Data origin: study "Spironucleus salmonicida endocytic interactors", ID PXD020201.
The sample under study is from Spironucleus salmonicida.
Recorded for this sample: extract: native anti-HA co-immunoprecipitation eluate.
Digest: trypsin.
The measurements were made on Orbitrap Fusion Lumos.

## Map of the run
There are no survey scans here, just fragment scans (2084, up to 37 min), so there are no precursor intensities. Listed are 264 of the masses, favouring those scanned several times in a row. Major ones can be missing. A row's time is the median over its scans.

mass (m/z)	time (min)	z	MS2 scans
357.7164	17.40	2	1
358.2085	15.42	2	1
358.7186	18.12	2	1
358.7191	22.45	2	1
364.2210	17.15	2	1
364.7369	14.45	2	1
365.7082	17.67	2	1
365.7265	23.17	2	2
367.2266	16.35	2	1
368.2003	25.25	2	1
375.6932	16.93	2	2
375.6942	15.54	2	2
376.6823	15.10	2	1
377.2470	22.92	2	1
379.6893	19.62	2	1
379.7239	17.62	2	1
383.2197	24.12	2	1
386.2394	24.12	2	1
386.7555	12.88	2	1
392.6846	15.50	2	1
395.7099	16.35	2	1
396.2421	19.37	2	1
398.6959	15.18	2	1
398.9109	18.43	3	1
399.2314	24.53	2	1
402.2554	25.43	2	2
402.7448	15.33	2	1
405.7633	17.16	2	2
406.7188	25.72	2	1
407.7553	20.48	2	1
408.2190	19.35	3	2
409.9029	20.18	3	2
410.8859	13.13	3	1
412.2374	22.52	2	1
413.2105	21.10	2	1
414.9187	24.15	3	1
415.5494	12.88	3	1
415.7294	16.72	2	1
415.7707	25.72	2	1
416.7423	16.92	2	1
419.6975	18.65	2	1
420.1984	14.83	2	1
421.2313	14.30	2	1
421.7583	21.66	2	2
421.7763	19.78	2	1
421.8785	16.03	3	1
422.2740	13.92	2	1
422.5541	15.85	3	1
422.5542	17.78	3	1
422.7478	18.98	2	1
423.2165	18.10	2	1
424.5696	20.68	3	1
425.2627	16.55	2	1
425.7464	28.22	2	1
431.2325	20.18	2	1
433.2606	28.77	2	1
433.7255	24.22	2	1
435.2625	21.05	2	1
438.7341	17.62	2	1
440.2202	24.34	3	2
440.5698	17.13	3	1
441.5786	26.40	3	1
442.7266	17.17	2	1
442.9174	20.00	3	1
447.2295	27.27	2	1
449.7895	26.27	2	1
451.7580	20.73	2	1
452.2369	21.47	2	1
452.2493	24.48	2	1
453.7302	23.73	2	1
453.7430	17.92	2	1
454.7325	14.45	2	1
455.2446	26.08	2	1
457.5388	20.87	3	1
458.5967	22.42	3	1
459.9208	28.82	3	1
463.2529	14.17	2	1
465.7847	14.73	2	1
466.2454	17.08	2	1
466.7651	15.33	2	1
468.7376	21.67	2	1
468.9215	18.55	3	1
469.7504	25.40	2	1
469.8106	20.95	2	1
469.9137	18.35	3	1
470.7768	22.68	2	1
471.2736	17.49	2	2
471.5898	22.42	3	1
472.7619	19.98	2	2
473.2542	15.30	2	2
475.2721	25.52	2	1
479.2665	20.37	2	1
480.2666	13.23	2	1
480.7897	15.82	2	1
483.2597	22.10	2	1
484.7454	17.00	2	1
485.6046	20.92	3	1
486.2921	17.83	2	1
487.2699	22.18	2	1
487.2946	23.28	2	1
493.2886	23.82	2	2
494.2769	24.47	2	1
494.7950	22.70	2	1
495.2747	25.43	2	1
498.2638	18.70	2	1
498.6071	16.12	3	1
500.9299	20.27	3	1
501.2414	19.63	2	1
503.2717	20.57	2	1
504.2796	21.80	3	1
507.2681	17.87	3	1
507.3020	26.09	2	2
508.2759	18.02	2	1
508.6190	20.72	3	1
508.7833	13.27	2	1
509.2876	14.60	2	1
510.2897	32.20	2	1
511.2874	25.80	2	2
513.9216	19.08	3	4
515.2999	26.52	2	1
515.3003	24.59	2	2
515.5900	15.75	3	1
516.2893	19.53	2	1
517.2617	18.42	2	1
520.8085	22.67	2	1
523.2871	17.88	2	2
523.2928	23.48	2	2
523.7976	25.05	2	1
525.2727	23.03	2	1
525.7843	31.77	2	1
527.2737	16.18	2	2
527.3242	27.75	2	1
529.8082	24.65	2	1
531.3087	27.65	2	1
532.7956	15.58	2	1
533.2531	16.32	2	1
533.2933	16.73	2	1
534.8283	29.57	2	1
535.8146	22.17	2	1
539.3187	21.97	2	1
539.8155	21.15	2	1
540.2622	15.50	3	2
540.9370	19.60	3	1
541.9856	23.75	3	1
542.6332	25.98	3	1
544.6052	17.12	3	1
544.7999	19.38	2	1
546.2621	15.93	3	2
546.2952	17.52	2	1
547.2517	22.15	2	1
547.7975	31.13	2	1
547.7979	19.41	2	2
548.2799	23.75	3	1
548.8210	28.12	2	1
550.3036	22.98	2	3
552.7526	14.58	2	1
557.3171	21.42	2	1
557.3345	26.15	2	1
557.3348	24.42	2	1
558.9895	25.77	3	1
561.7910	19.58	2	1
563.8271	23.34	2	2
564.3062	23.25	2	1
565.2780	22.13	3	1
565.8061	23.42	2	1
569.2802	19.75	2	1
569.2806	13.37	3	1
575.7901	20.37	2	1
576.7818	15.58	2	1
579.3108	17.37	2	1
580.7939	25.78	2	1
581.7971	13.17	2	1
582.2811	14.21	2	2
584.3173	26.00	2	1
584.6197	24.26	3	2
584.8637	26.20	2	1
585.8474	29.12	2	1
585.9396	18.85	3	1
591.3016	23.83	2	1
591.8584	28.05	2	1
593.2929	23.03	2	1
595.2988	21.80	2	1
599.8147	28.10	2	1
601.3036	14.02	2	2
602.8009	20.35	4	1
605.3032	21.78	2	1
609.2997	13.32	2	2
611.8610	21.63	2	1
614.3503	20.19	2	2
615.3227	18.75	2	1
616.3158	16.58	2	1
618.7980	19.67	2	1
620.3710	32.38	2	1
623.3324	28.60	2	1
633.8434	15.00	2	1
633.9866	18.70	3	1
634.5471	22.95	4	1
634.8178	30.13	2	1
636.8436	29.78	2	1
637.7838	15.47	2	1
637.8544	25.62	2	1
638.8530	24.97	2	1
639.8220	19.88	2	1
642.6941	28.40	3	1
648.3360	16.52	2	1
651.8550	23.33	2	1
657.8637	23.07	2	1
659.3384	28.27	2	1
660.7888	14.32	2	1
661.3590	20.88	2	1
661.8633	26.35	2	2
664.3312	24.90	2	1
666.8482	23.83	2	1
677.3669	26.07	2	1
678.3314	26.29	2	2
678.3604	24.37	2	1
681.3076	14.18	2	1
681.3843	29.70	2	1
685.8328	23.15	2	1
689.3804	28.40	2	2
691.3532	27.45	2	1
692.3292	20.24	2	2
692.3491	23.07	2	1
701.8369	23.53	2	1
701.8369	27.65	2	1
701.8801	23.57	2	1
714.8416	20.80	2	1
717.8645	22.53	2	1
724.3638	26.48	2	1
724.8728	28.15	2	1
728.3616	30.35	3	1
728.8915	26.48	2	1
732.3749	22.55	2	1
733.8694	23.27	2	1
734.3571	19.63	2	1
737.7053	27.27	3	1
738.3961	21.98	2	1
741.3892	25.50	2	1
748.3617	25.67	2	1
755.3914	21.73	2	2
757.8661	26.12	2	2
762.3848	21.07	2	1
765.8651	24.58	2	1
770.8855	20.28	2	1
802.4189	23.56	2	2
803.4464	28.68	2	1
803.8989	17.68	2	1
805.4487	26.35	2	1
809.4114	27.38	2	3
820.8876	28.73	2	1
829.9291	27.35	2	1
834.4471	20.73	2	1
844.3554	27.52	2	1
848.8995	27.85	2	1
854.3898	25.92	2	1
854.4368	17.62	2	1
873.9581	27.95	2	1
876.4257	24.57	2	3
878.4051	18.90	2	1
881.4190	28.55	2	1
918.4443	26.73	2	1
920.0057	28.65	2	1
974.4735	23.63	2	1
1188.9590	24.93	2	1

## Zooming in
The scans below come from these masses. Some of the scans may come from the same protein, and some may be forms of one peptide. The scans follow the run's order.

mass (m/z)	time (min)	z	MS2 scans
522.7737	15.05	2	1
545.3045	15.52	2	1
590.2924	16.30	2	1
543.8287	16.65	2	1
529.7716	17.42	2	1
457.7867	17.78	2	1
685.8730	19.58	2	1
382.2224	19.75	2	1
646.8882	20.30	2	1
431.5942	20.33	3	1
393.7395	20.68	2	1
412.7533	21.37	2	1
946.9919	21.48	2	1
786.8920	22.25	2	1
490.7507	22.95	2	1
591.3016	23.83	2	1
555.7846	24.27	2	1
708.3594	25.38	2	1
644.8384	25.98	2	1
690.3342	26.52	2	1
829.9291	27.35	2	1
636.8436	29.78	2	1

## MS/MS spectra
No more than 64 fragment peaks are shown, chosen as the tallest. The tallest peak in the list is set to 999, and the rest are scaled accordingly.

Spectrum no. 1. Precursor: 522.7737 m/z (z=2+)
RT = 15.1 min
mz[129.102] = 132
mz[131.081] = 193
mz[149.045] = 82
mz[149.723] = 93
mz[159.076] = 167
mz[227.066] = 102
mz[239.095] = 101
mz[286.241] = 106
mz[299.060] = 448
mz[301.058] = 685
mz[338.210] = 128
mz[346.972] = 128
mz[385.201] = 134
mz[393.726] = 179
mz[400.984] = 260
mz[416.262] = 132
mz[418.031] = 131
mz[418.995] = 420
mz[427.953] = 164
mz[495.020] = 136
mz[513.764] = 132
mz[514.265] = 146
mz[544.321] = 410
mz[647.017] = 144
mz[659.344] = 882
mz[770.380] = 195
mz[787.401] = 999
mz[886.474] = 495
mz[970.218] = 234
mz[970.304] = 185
Peak identities: 787.401 (y6) | 659.344 (y5) | 886.474 (y7) | 544.321 (y4) | 770.380 (y6-17) | 131.081 (a2) | 159.076 (b2) | 514.265 (precursor-17^2) | 385.201 (y6-18^2) | 513.764 (precursor-18^2) | 416.262 (y3)
Possible sequences:
1) SAVQDQQLR [confident]

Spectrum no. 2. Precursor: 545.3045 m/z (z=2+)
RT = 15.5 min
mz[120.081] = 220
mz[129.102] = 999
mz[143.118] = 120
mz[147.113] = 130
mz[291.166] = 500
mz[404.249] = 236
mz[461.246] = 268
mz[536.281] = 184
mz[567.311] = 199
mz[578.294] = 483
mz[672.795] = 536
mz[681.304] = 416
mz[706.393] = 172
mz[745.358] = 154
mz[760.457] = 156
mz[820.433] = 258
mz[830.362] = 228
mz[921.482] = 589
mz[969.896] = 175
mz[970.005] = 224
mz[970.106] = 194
Peak identities: no ion series assigned
Possible sequences: no peptide assigned

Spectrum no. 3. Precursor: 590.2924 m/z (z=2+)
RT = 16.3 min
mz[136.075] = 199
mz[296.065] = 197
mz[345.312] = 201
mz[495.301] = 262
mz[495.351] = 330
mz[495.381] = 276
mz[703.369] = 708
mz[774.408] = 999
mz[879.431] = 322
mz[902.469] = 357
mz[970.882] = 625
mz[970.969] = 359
Peak identities: 774.408 (y7) | 703.369 (y6) | 902.469 (y8) | 136.075 (Y immonium)
Possible sequences:
1) YNQASVDQVR [probable]

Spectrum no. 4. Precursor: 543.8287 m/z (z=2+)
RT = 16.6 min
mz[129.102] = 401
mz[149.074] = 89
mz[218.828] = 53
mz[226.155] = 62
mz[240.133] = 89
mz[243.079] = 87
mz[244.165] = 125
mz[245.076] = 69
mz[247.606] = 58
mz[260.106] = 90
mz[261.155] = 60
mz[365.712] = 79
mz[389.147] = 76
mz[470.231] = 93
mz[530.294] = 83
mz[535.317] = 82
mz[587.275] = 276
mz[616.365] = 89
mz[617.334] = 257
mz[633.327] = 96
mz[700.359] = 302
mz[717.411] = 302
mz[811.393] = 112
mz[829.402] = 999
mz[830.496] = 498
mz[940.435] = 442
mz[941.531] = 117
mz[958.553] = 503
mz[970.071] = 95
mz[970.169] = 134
Peak identities: 958.553 (y9) | 830.496 (y8) | 129.102 (y1-18) | 717.411 (y7) | 244.165 (y2) | 941.531 (y9-17) | 240.133 (b2-17) | 616.365 (y6) | 535.317 (precursor-17^2) | 226.155 (y2-18)
Possible sequences:
1) KQITTISAPK [confident]

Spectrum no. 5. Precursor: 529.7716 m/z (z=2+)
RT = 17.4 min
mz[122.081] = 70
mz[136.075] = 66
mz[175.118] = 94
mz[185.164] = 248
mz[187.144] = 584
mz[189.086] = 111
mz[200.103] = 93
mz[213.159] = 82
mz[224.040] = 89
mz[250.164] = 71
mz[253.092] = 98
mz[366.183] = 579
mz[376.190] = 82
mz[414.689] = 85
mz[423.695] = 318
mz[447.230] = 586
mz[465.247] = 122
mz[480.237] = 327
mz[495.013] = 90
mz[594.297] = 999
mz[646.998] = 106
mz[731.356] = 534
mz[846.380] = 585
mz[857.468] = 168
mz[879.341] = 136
Peak identities: 594.297 (y5) | 447.230 (y4) | 846.380 (y7) | 366.183 (y6^2) | 731.356 (y6) | 480.237 (y8^2) | 423.695 (y7^2) | 185.164 (a2) | 465.247 (b4) | 253.092 (internal-DH) | 175.118 (y1) | 414.689 (y7-18^2) | 213.159 (b2) | 376.190 (y3)
Possible sequences:
1) VLDHFANSR [confident]

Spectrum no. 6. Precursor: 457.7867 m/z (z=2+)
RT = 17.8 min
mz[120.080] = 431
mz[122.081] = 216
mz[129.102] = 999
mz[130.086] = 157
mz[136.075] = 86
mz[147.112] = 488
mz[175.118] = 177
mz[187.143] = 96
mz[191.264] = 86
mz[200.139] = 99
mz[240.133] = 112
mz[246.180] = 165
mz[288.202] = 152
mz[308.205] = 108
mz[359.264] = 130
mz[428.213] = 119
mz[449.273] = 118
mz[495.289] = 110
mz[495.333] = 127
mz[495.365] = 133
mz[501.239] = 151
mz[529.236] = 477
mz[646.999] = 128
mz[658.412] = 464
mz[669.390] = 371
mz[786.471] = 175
Peak identities: 129.102 (y1-18) | 147.112 (y1) | 658.412 (y6) | 669.390 (b6) | 786.471 (y7) | 246.180 (y2) | 130.086 (y1-17) | 359.264 (y3) | 428.213 (internal-QADL) | 449.273 (precursor-17^2) | 240.133 (b2-17)
Possible sequences:
1) KQADLLVK [confident]

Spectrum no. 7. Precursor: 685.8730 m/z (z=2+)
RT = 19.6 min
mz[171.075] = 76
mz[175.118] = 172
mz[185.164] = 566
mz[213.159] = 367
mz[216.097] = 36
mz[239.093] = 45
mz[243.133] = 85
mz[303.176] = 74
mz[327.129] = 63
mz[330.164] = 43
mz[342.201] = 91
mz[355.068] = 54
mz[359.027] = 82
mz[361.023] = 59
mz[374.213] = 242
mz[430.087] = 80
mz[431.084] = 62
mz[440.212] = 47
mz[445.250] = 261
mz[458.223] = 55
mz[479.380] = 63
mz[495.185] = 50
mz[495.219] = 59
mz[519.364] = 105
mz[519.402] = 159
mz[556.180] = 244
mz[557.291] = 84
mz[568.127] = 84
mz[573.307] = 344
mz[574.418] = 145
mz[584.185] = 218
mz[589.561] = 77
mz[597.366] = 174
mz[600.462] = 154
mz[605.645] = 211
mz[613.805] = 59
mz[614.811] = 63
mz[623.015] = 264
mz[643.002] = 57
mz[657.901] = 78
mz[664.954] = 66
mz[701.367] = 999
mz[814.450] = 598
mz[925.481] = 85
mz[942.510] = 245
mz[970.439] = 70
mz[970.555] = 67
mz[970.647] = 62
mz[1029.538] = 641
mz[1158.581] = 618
Peak identities: 701.367 (y6) | 1029.538 (y9) | 1158.581 (y10) | 814.450 (y7) | 185.164 (a2) | 213.159 (b2) | 573.307 (y5) | 445.250 (y4) | 942.510 (y8) | 374.213 (y3) | 175.118 (y1) | 342.201 (b3) | 243.133 (internal-LE) | 925.481 (y8-17) | 557.291 (b5) | 303.176 (y2) | 458.223 (internal-LESQ) | 330.164 (internal-LES) | 216.097 (internal-SQ)
Possible sequences:
1) VLESQIQQAAQR [confident]

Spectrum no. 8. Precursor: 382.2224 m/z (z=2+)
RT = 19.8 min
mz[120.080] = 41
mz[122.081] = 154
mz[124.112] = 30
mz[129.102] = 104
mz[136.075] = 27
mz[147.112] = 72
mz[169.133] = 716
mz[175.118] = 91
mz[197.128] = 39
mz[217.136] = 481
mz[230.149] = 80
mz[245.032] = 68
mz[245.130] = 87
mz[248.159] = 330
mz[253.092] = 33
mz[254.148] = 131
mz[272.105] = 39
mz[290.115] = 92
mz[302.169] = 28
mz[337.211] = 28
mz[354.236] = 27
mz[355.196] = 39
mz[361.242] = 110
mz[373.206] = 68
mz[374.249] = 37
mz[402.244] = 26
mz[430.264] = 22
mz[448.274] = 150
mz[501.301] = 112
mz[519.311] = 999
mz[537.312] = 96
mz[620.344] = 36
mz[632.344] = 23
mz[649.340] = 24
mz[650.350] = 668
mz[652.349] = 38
Peak identities: 519.311 (y5) | 650.350 (y6) | 217.136 (a2) | 248.159 (y2) | 448.274 (y4) | 501.301 (y5-18) | 361.242 (y3) | 129.102 (y1-18) | 290.115 (internal-MAS) | 245.130 (b2) | 230.149 (y2-18) | 147.112 (y1) | 373.206 (internal-ASLT) | 272.105 (internal-MAS-18) | 302.169 (internal-SLT) | 632.344 (y6-18) | 430.264 (y4-18)
Possible sequences:
1) LMASLTK [confident]

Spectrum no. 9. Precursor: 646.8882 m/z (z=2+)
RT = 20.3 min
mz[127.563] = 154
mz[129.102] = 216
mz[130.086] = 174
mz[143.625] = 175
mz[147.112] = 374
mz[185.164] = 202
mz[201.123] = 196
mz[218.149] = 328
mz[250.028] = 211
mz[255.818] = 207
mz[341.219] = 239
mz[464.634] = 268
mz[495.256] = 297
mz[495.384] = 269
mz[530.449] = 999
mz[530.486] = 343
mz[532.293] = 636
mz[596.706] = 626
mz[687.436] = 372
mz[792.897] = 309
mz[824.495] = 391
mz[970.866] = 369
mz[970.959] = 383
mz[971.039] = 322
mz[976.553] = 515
Peak identities: 532.293 (y10-17^2) | 976.553 (b9) | 824.495 (y8) | 147.112 (y1) | 687.436 (y7) | 218.149 (y2) | 341.219 (b3) | 129.102 (y1-18) | 185.164 (a2) | 201.123 (y2-17) | 130.086 (y1-17)
Possible sequences:
1) VLQQHSVLAVAK [confident]

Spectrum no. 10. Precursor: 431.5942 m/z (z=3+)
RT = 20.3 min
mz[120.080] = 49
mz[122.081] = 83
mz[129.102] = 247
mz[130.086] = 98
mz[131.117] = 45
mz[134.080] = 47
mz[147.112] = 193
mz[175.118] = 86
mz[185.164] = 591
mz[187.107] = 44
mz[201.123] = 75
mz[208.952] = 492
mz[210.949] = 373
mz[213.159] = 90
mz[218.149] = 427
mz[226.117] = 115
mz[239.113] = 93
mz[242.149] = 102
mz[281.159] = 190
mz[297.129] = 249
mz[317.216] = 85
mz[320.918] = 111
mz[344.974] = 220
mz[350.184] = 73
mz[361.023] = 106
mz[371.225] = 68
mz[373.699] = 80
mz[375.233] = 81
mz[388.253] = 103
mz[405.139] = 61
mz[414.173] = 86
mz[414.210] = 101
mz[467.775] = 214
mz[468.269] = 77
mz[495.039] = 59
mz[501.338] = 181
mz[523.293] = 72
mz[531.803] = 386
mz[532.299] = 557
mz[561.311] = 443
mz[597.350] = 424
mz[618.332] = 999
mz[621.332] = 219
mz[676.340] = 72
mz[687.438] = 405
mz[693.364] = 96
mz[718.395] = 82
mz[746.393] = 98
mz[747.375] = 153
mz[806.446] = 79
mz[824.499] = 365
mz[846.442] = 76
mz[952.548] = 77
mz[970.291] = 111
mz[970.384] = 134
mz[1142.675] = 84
Same neutral mass as scan 9, in a different charge state and at about the same time. Recurring here: that scan's y1, y2, y7 and y8.
Peak identities: 185.164 (a2) | 532.299 (y10-17^2) | 218.149 (y2) | 597.350 (y11^2) | 687.438 (y7) | 531.803 (y10-18^2) | 824.499 (y8) | 129.102 (y1-18) | 467.775 (y9-18^2) | 147.112 (y1) | 501.338 (y5) | 388.253 (y4) | 242.149 (internal-LQ) | 130.086 (y1-17) | 693.364 (b6) | 213.159 (b2) | 317.216 (y3) | 952.548 (y9) | 468.269 (y9-17^2) | 201.123 (y2-17) | 676.340 (b6-17) | 371.225 (y4-17) | 187.107 (internal-SV)
Possible sequences:
1) VLQQHSVLAVAK [confident]

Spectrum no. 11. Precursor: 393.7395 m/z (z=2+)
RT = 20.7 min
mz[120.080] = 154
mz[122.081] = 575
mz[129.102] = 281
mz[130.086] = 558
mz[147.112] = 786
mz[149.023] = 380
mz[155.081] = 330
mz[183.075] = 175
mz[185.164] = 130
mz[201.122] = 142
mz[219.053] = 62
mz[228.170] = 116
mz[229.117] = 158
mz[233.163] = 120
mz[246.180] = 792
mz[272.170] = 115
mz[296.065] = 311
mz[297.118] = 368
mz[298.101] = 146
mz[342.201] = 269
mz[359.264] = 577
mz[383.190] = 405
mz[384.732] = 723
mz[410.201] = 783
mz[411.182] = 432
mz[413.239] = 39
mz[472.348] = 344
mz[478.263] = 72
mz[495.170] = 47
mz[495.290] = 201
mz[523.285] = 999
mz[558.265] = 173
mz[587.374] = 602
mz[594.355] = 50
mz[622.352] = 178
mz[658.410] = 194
Compared with scan 6, this peptide measures about 128.09 Da lighter. The peaks in common include scan 6's y1, y2, y3 and y6.
Peak identities: 523.285 (b5-18) | 246.180 (y2) | 147.112 (y1) | 410.201 (b4-18) | 384.732 (precursor-18^2) | 587.374 (y5) | 359.264 (y3) | 130.086 (y1-17) | 411.182 (b4-17) | 297.118 (b3-18) | 472.348 (y4) | 129.102 (y1-18) | 342.201 (internal-DLL) | 658.410 (y6) | 622.352 (b6-18) | 183.075 (b2-17) | 229.117 (internal-DL) | 298.101 (b3-17) | 201.122 (internal-DL-28) | 228.170 (y2-18) | 413.239 (internal-ADLL)
Possible sequences:
1) QADLLVK [confident]

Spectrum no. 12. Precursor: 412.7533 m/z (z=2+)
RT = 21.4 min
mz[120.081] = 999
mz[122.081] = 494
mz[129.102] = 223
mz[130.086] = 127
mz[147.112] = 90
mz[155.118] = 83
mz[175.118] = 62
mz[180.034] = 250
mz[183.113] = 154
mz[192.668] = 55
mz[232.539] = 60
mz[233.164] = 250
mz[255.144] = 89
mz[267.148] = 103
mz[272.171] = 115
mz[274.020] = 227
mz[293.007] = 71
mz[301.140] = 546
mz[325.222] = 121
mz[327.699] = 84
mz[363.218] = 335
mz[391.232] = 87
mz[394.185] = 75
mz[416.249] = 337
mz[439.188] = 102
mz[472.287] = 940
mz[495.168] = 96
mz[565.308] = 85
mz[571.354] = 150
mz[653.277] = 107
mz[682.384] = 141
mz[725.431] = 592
Peak identities: no ion series assigned
Possible sequences: none found

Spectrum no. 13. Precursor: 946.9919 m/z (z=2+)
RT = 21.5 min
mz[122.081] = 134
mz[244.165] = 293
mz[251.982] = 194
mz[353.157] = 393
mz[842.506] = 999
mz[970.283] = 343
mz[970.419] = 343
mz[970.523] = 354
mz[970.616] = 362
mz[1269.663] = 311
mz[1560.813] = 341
Peak identities: 353.157 (b3) | 1269.663 (y11) | 244.165 (y2)
Possible sequences:
1) TNHIASPTEIQDQTIPK [possible]

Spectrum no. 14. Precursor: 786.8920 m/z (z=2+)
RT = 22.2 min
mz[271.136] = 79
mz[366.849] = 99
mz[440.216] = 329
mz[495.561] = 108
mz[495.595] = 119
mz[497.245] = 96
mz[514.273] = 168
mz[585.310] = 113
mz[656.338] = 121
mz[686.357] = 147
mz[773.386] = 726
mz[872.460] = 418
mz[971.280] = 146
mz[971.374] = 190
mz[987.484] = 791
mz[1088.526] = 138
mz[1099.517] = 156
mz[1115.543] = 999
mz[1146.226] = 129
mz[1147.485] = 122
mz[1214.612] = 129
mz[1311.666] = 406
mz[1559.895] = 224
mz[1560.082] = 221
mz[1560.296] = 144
Peak identities: 1115.543 (y10) | 987.484 (y9) | 773.386 (y7) | 872.460 (y8) | 1311.666 (y12) | 440.216 (internal-PVQD) | 514.273 (y4) | 686.357 (y6) | 1214.612 (y11) | 656.338 (y12^2) | 585.310 (y5) | 497.245 (y4-17)
Possible sequences:
1) FNPVQDVSTAPNQR [confident]

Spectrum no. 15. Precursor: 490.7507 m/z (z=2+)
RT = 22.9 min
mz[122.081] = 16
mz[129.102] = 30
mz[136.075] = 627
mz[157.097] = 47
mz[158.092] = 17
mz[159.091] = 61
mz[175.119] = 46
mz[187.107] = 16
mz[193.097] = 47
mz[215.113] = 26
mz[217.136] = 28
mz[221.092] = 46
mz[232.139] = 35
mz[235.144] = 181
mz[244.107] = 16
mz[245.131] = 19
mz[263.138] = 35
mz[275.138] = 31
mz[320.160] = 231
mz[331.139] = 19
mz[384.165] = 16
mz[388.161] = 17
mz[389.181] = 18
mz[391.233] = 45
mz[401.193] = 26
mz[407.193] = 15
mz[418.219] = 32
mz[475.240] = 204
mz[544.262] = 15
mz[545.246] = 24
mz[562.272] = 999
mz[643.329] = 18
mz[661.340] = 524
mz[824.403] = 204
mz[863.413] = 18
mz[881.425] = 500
Peak identities: no ion series assigned
Possible sequences: unknown

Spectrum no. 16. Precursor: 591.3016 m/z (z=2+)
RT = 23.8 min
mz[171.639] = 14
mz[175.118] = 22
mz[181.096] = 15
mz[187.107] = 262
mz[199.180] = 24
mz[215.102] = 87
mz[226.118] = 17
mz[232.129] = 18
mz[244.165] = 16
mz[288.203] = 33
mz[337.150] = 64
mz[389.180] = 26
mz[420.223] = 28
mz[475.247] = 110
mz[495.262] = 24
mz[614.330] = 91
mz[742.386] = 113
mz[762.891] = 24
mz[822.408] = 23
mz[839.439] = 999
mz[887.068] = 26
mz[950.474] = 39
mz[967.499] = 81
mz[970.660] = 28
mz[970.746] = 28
Peak identities: 839.439 (y6) | 187.107 (a2) | 742.386 (y5) | 614.330 (y4) | 215.102 (b2) | 967.499 (y7) | 950.474 (y7-17) | 288.203 (y2) | 420.223 (y6^2) | 389.180 (internal-PQY) | 822.408 (y6-17) | 175.118 (y1) | 226.118 (internal-QP)
Possible sequences:
1) DVQPQYYLR [confident]

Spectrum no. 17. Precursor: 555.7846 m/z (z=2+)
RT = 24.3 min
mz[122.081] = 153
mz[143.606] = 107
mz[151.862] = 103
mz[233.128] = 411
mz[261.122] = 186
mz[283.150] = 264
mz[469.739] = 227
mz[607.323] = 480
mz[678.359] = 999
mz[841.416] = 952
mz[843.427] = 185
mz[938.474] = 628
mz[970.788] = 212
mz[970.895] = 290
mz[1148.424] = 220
Peak identities: 678.359 (y6) | 841.416 (y7) | 938.474 (y8) | 607.323 (y5) | 233.128 (internal-PY-28) | 469.739 (y8^2) | 261.122 (internal-PY)
Possible sequences:
1) TAPYATLMSR [probable]

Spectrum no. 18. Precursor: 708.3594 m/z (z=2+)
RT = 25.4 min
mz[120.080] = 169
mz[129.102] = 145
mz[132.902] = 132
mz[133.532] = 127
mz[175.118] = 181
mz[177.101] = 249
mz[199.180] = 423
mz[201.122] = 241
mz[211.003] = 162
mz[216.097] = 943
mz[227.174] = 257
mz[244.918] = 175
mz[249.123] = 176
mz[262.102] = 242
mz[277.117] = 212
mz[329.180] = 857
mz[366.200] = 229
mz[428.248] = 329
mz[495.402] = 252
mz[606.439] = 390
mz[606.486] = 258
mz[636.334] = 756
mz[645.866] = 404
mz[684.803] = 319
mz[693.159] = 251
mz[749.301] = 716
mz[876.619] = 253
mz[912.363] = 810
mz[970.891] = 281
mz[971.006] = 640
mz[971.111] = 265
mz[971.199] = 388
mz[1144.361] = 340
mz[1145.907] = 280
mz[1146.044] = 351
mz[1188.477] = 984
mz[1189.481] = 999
Peak identities: 216.097 (b2) | 329.180 (b3) | 428.248 (b4) | 262.102 (y2)
Possible sequences:
1) SQLVINGLSNQDQ [probable]

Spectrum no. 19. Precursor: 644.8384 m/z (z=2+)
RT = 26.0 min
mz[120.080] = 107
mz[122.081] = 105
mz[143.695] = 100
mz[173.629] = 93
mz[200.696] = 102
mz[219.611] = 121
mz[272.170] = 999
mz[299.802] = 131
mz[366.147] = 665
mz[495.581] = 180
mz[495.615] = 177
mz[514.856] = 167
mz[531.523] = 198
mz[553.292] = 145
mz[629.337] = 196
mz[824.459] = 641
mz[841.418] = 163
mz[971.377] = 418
Peak identities: 272.170 (y2) | 366.147 (b3) | 824.459 (y7) | 120.080 (F immonium)
Possible sequences:
1) FAM[+15.9949]VPIQVDPR [probable]

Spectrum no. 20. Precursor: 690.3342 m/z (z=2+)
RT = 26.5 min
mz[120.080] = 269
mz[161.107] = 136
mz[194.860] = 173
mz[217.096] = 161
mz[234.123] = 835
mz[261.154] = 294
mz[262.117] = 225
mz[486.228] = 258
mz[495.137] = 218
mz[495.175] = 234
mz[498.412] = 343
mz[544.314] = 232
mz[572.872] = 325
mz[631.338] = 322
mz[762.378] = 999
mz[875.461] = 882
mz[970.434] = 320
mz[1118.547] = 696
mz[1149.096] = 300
Peak identities: 762.378 (y6) | 875.461 (y7) | 234.123 (a2) | 1118.547 (y9) | 631.338 (y5) | 261.154 (y2) | 120.080 (F immonium) | 262.117 (b2)
Possible sequences:
1) NFNEIMELQNK [confident]

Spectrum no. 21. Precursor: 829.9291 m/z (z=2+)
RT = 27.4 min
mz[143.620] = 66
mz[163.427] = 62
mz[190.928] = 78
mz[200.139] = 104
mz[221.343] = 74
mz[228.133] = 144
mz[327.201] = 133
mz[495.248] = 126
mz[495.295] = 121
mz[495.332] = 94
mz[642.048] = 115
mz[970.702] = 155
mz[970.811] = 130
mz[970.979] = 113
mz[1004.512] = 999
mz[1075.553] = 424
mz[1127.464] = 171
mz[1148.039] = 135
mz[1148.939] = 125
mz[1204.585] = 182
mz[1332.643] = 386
Peak identities: 1004.512 (y9) | 1075.553 (y10) | 1332.643 (y12) | 1204.585 (y11) | 228.133 (b2) | 327.201 (b3) | 200.139 (a2)
Possible sequences:
1) NLVQEAPFGATQLDR [probable]

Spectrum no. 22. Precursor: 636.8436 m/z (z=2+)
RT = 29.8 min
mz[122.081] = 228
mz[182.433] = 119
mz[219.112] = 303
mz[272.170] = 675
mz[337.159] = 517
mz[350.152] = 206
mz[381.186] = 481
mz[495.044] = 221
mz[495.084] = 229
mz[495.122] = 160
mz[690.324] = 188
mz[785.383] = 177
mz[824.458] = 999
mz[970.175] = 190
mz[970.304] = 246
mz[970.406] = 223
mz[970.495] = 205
Compared with scan 19, this peptide measures about 15.99 Da lighter. Shared peaks include that scan's y2 and y7. Shifted by that mass: scan 19's b3 to 350.152.
Peak identities: 824.458 (y7) | 272.170 (y2) | 219.112 (b2) | 350.152 (b3)
Possible sequences:
1) FAMVPIQVDPR [probable]

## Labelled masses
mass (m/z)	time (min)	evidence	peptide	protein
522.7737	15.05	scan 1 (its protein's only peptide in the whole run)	SAVQDQQLR	Rad50 zinc hook motif-containing protein (V6LHF4) (rests on one peptide)
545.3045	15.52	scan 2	unlabelled	-
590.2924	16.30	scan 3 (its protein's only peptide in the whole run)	YNQASVDQVR	Uncharacterized protein (A0A9P8LQ77) (rests on one peptide)
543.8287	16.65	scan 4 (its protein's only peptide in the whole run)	KQITTISAPK	Nuclear pore protein (V6LGZ7) (rests on one peptide)
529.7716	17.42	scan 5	VLDHFANSR	ATP-dependent rRNA helicase RRP3 (V6LTT8)
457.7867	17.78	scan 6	KQADLLVK	Uncharacterized protein (V6LEB8)
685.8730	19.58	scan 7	VLESQIQQAAQR	Uncharacterized protein (V6LEB8)
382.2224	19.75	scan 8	LMASLTK	Uncharacterized protein (V6LEB8)
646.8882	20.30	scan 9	VLQQHSVLAVAK	ATP-dependent rRNA helicase RRP3 (V6LTT8)
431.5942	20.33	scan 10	VLQQHSVLAVAK	ATP-dependent rRNA helicase RRP3 (V6LTT8)
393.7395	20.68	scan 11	QADLLVK	Uncharacterized protein (V6LEB8)
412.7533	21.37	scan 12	unlabelled	-
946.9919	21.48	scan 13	TNHIASPTEIQDQTIPK (uncertain)	ATP-dependent rRNA helicase RRP3 (V6LTT8), if the peptide is right
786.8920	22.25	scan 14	FNPVQDVSTAPNQR	Uncharacterized protein (V6LEB8)
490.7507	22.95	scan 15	unlabelled	-
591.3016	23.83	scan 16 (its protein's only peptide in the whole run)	DVQPQYYLR	Histone acetyltransferase (V6LKL9) (rests on one peptide)
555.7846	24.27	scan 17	TAPYATLMSR	Flagella associated protein (V6LAX1)
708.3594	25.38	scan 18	SQLVINGLSNQDQ	DNA-directed RNA polymerase subunit D (V6LY42)
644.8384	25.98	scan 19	FAM[+15.9949]VPIQVDPR	DNA-directed RNA polymerase subunit D (V6LY42)
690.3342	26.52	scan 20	NFNEIMELQNK	Uncharacterized protein (V6LEB8)
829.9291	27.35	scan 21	NLVQEAPFGATQLDR	Flagella associated protein (V6LAX1)
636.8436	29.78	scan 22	FAMVPIQVDPR	DNA-directed RNA polymerase subunit D (V6LY42)

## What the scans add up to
- Scans 5, 9 and 10: 2 peptides of ATP-dependent rRNA helicase RRP3 (SS50377_12834, V6LTT8). These scans cover residues 33-44 and 128-136 of its 401 residues. Scan 13 may belong here too.
- Scans 6, 7, 8, 11, 14 and 20: 6 peptides of Uncharacterized protein (SS50377_18348, V6LEB8). These scans cover residues 19-32, 93-100, 118-129, 231-241 and 344-350 of its 350 residues.
- Scans 17 and 21: 2 peptides of Flagella associated protein (SS50377_18902, V6LAX1). These scans cover residues 98-122 of its 649 residues.
- Scans 18, 19 and 22: 2 peptides of DNA-directed RNA polymerase subunit D (SS50377_14275, V6LY42). These scans cover residues 77-87 and 274-286 of its 286 residues.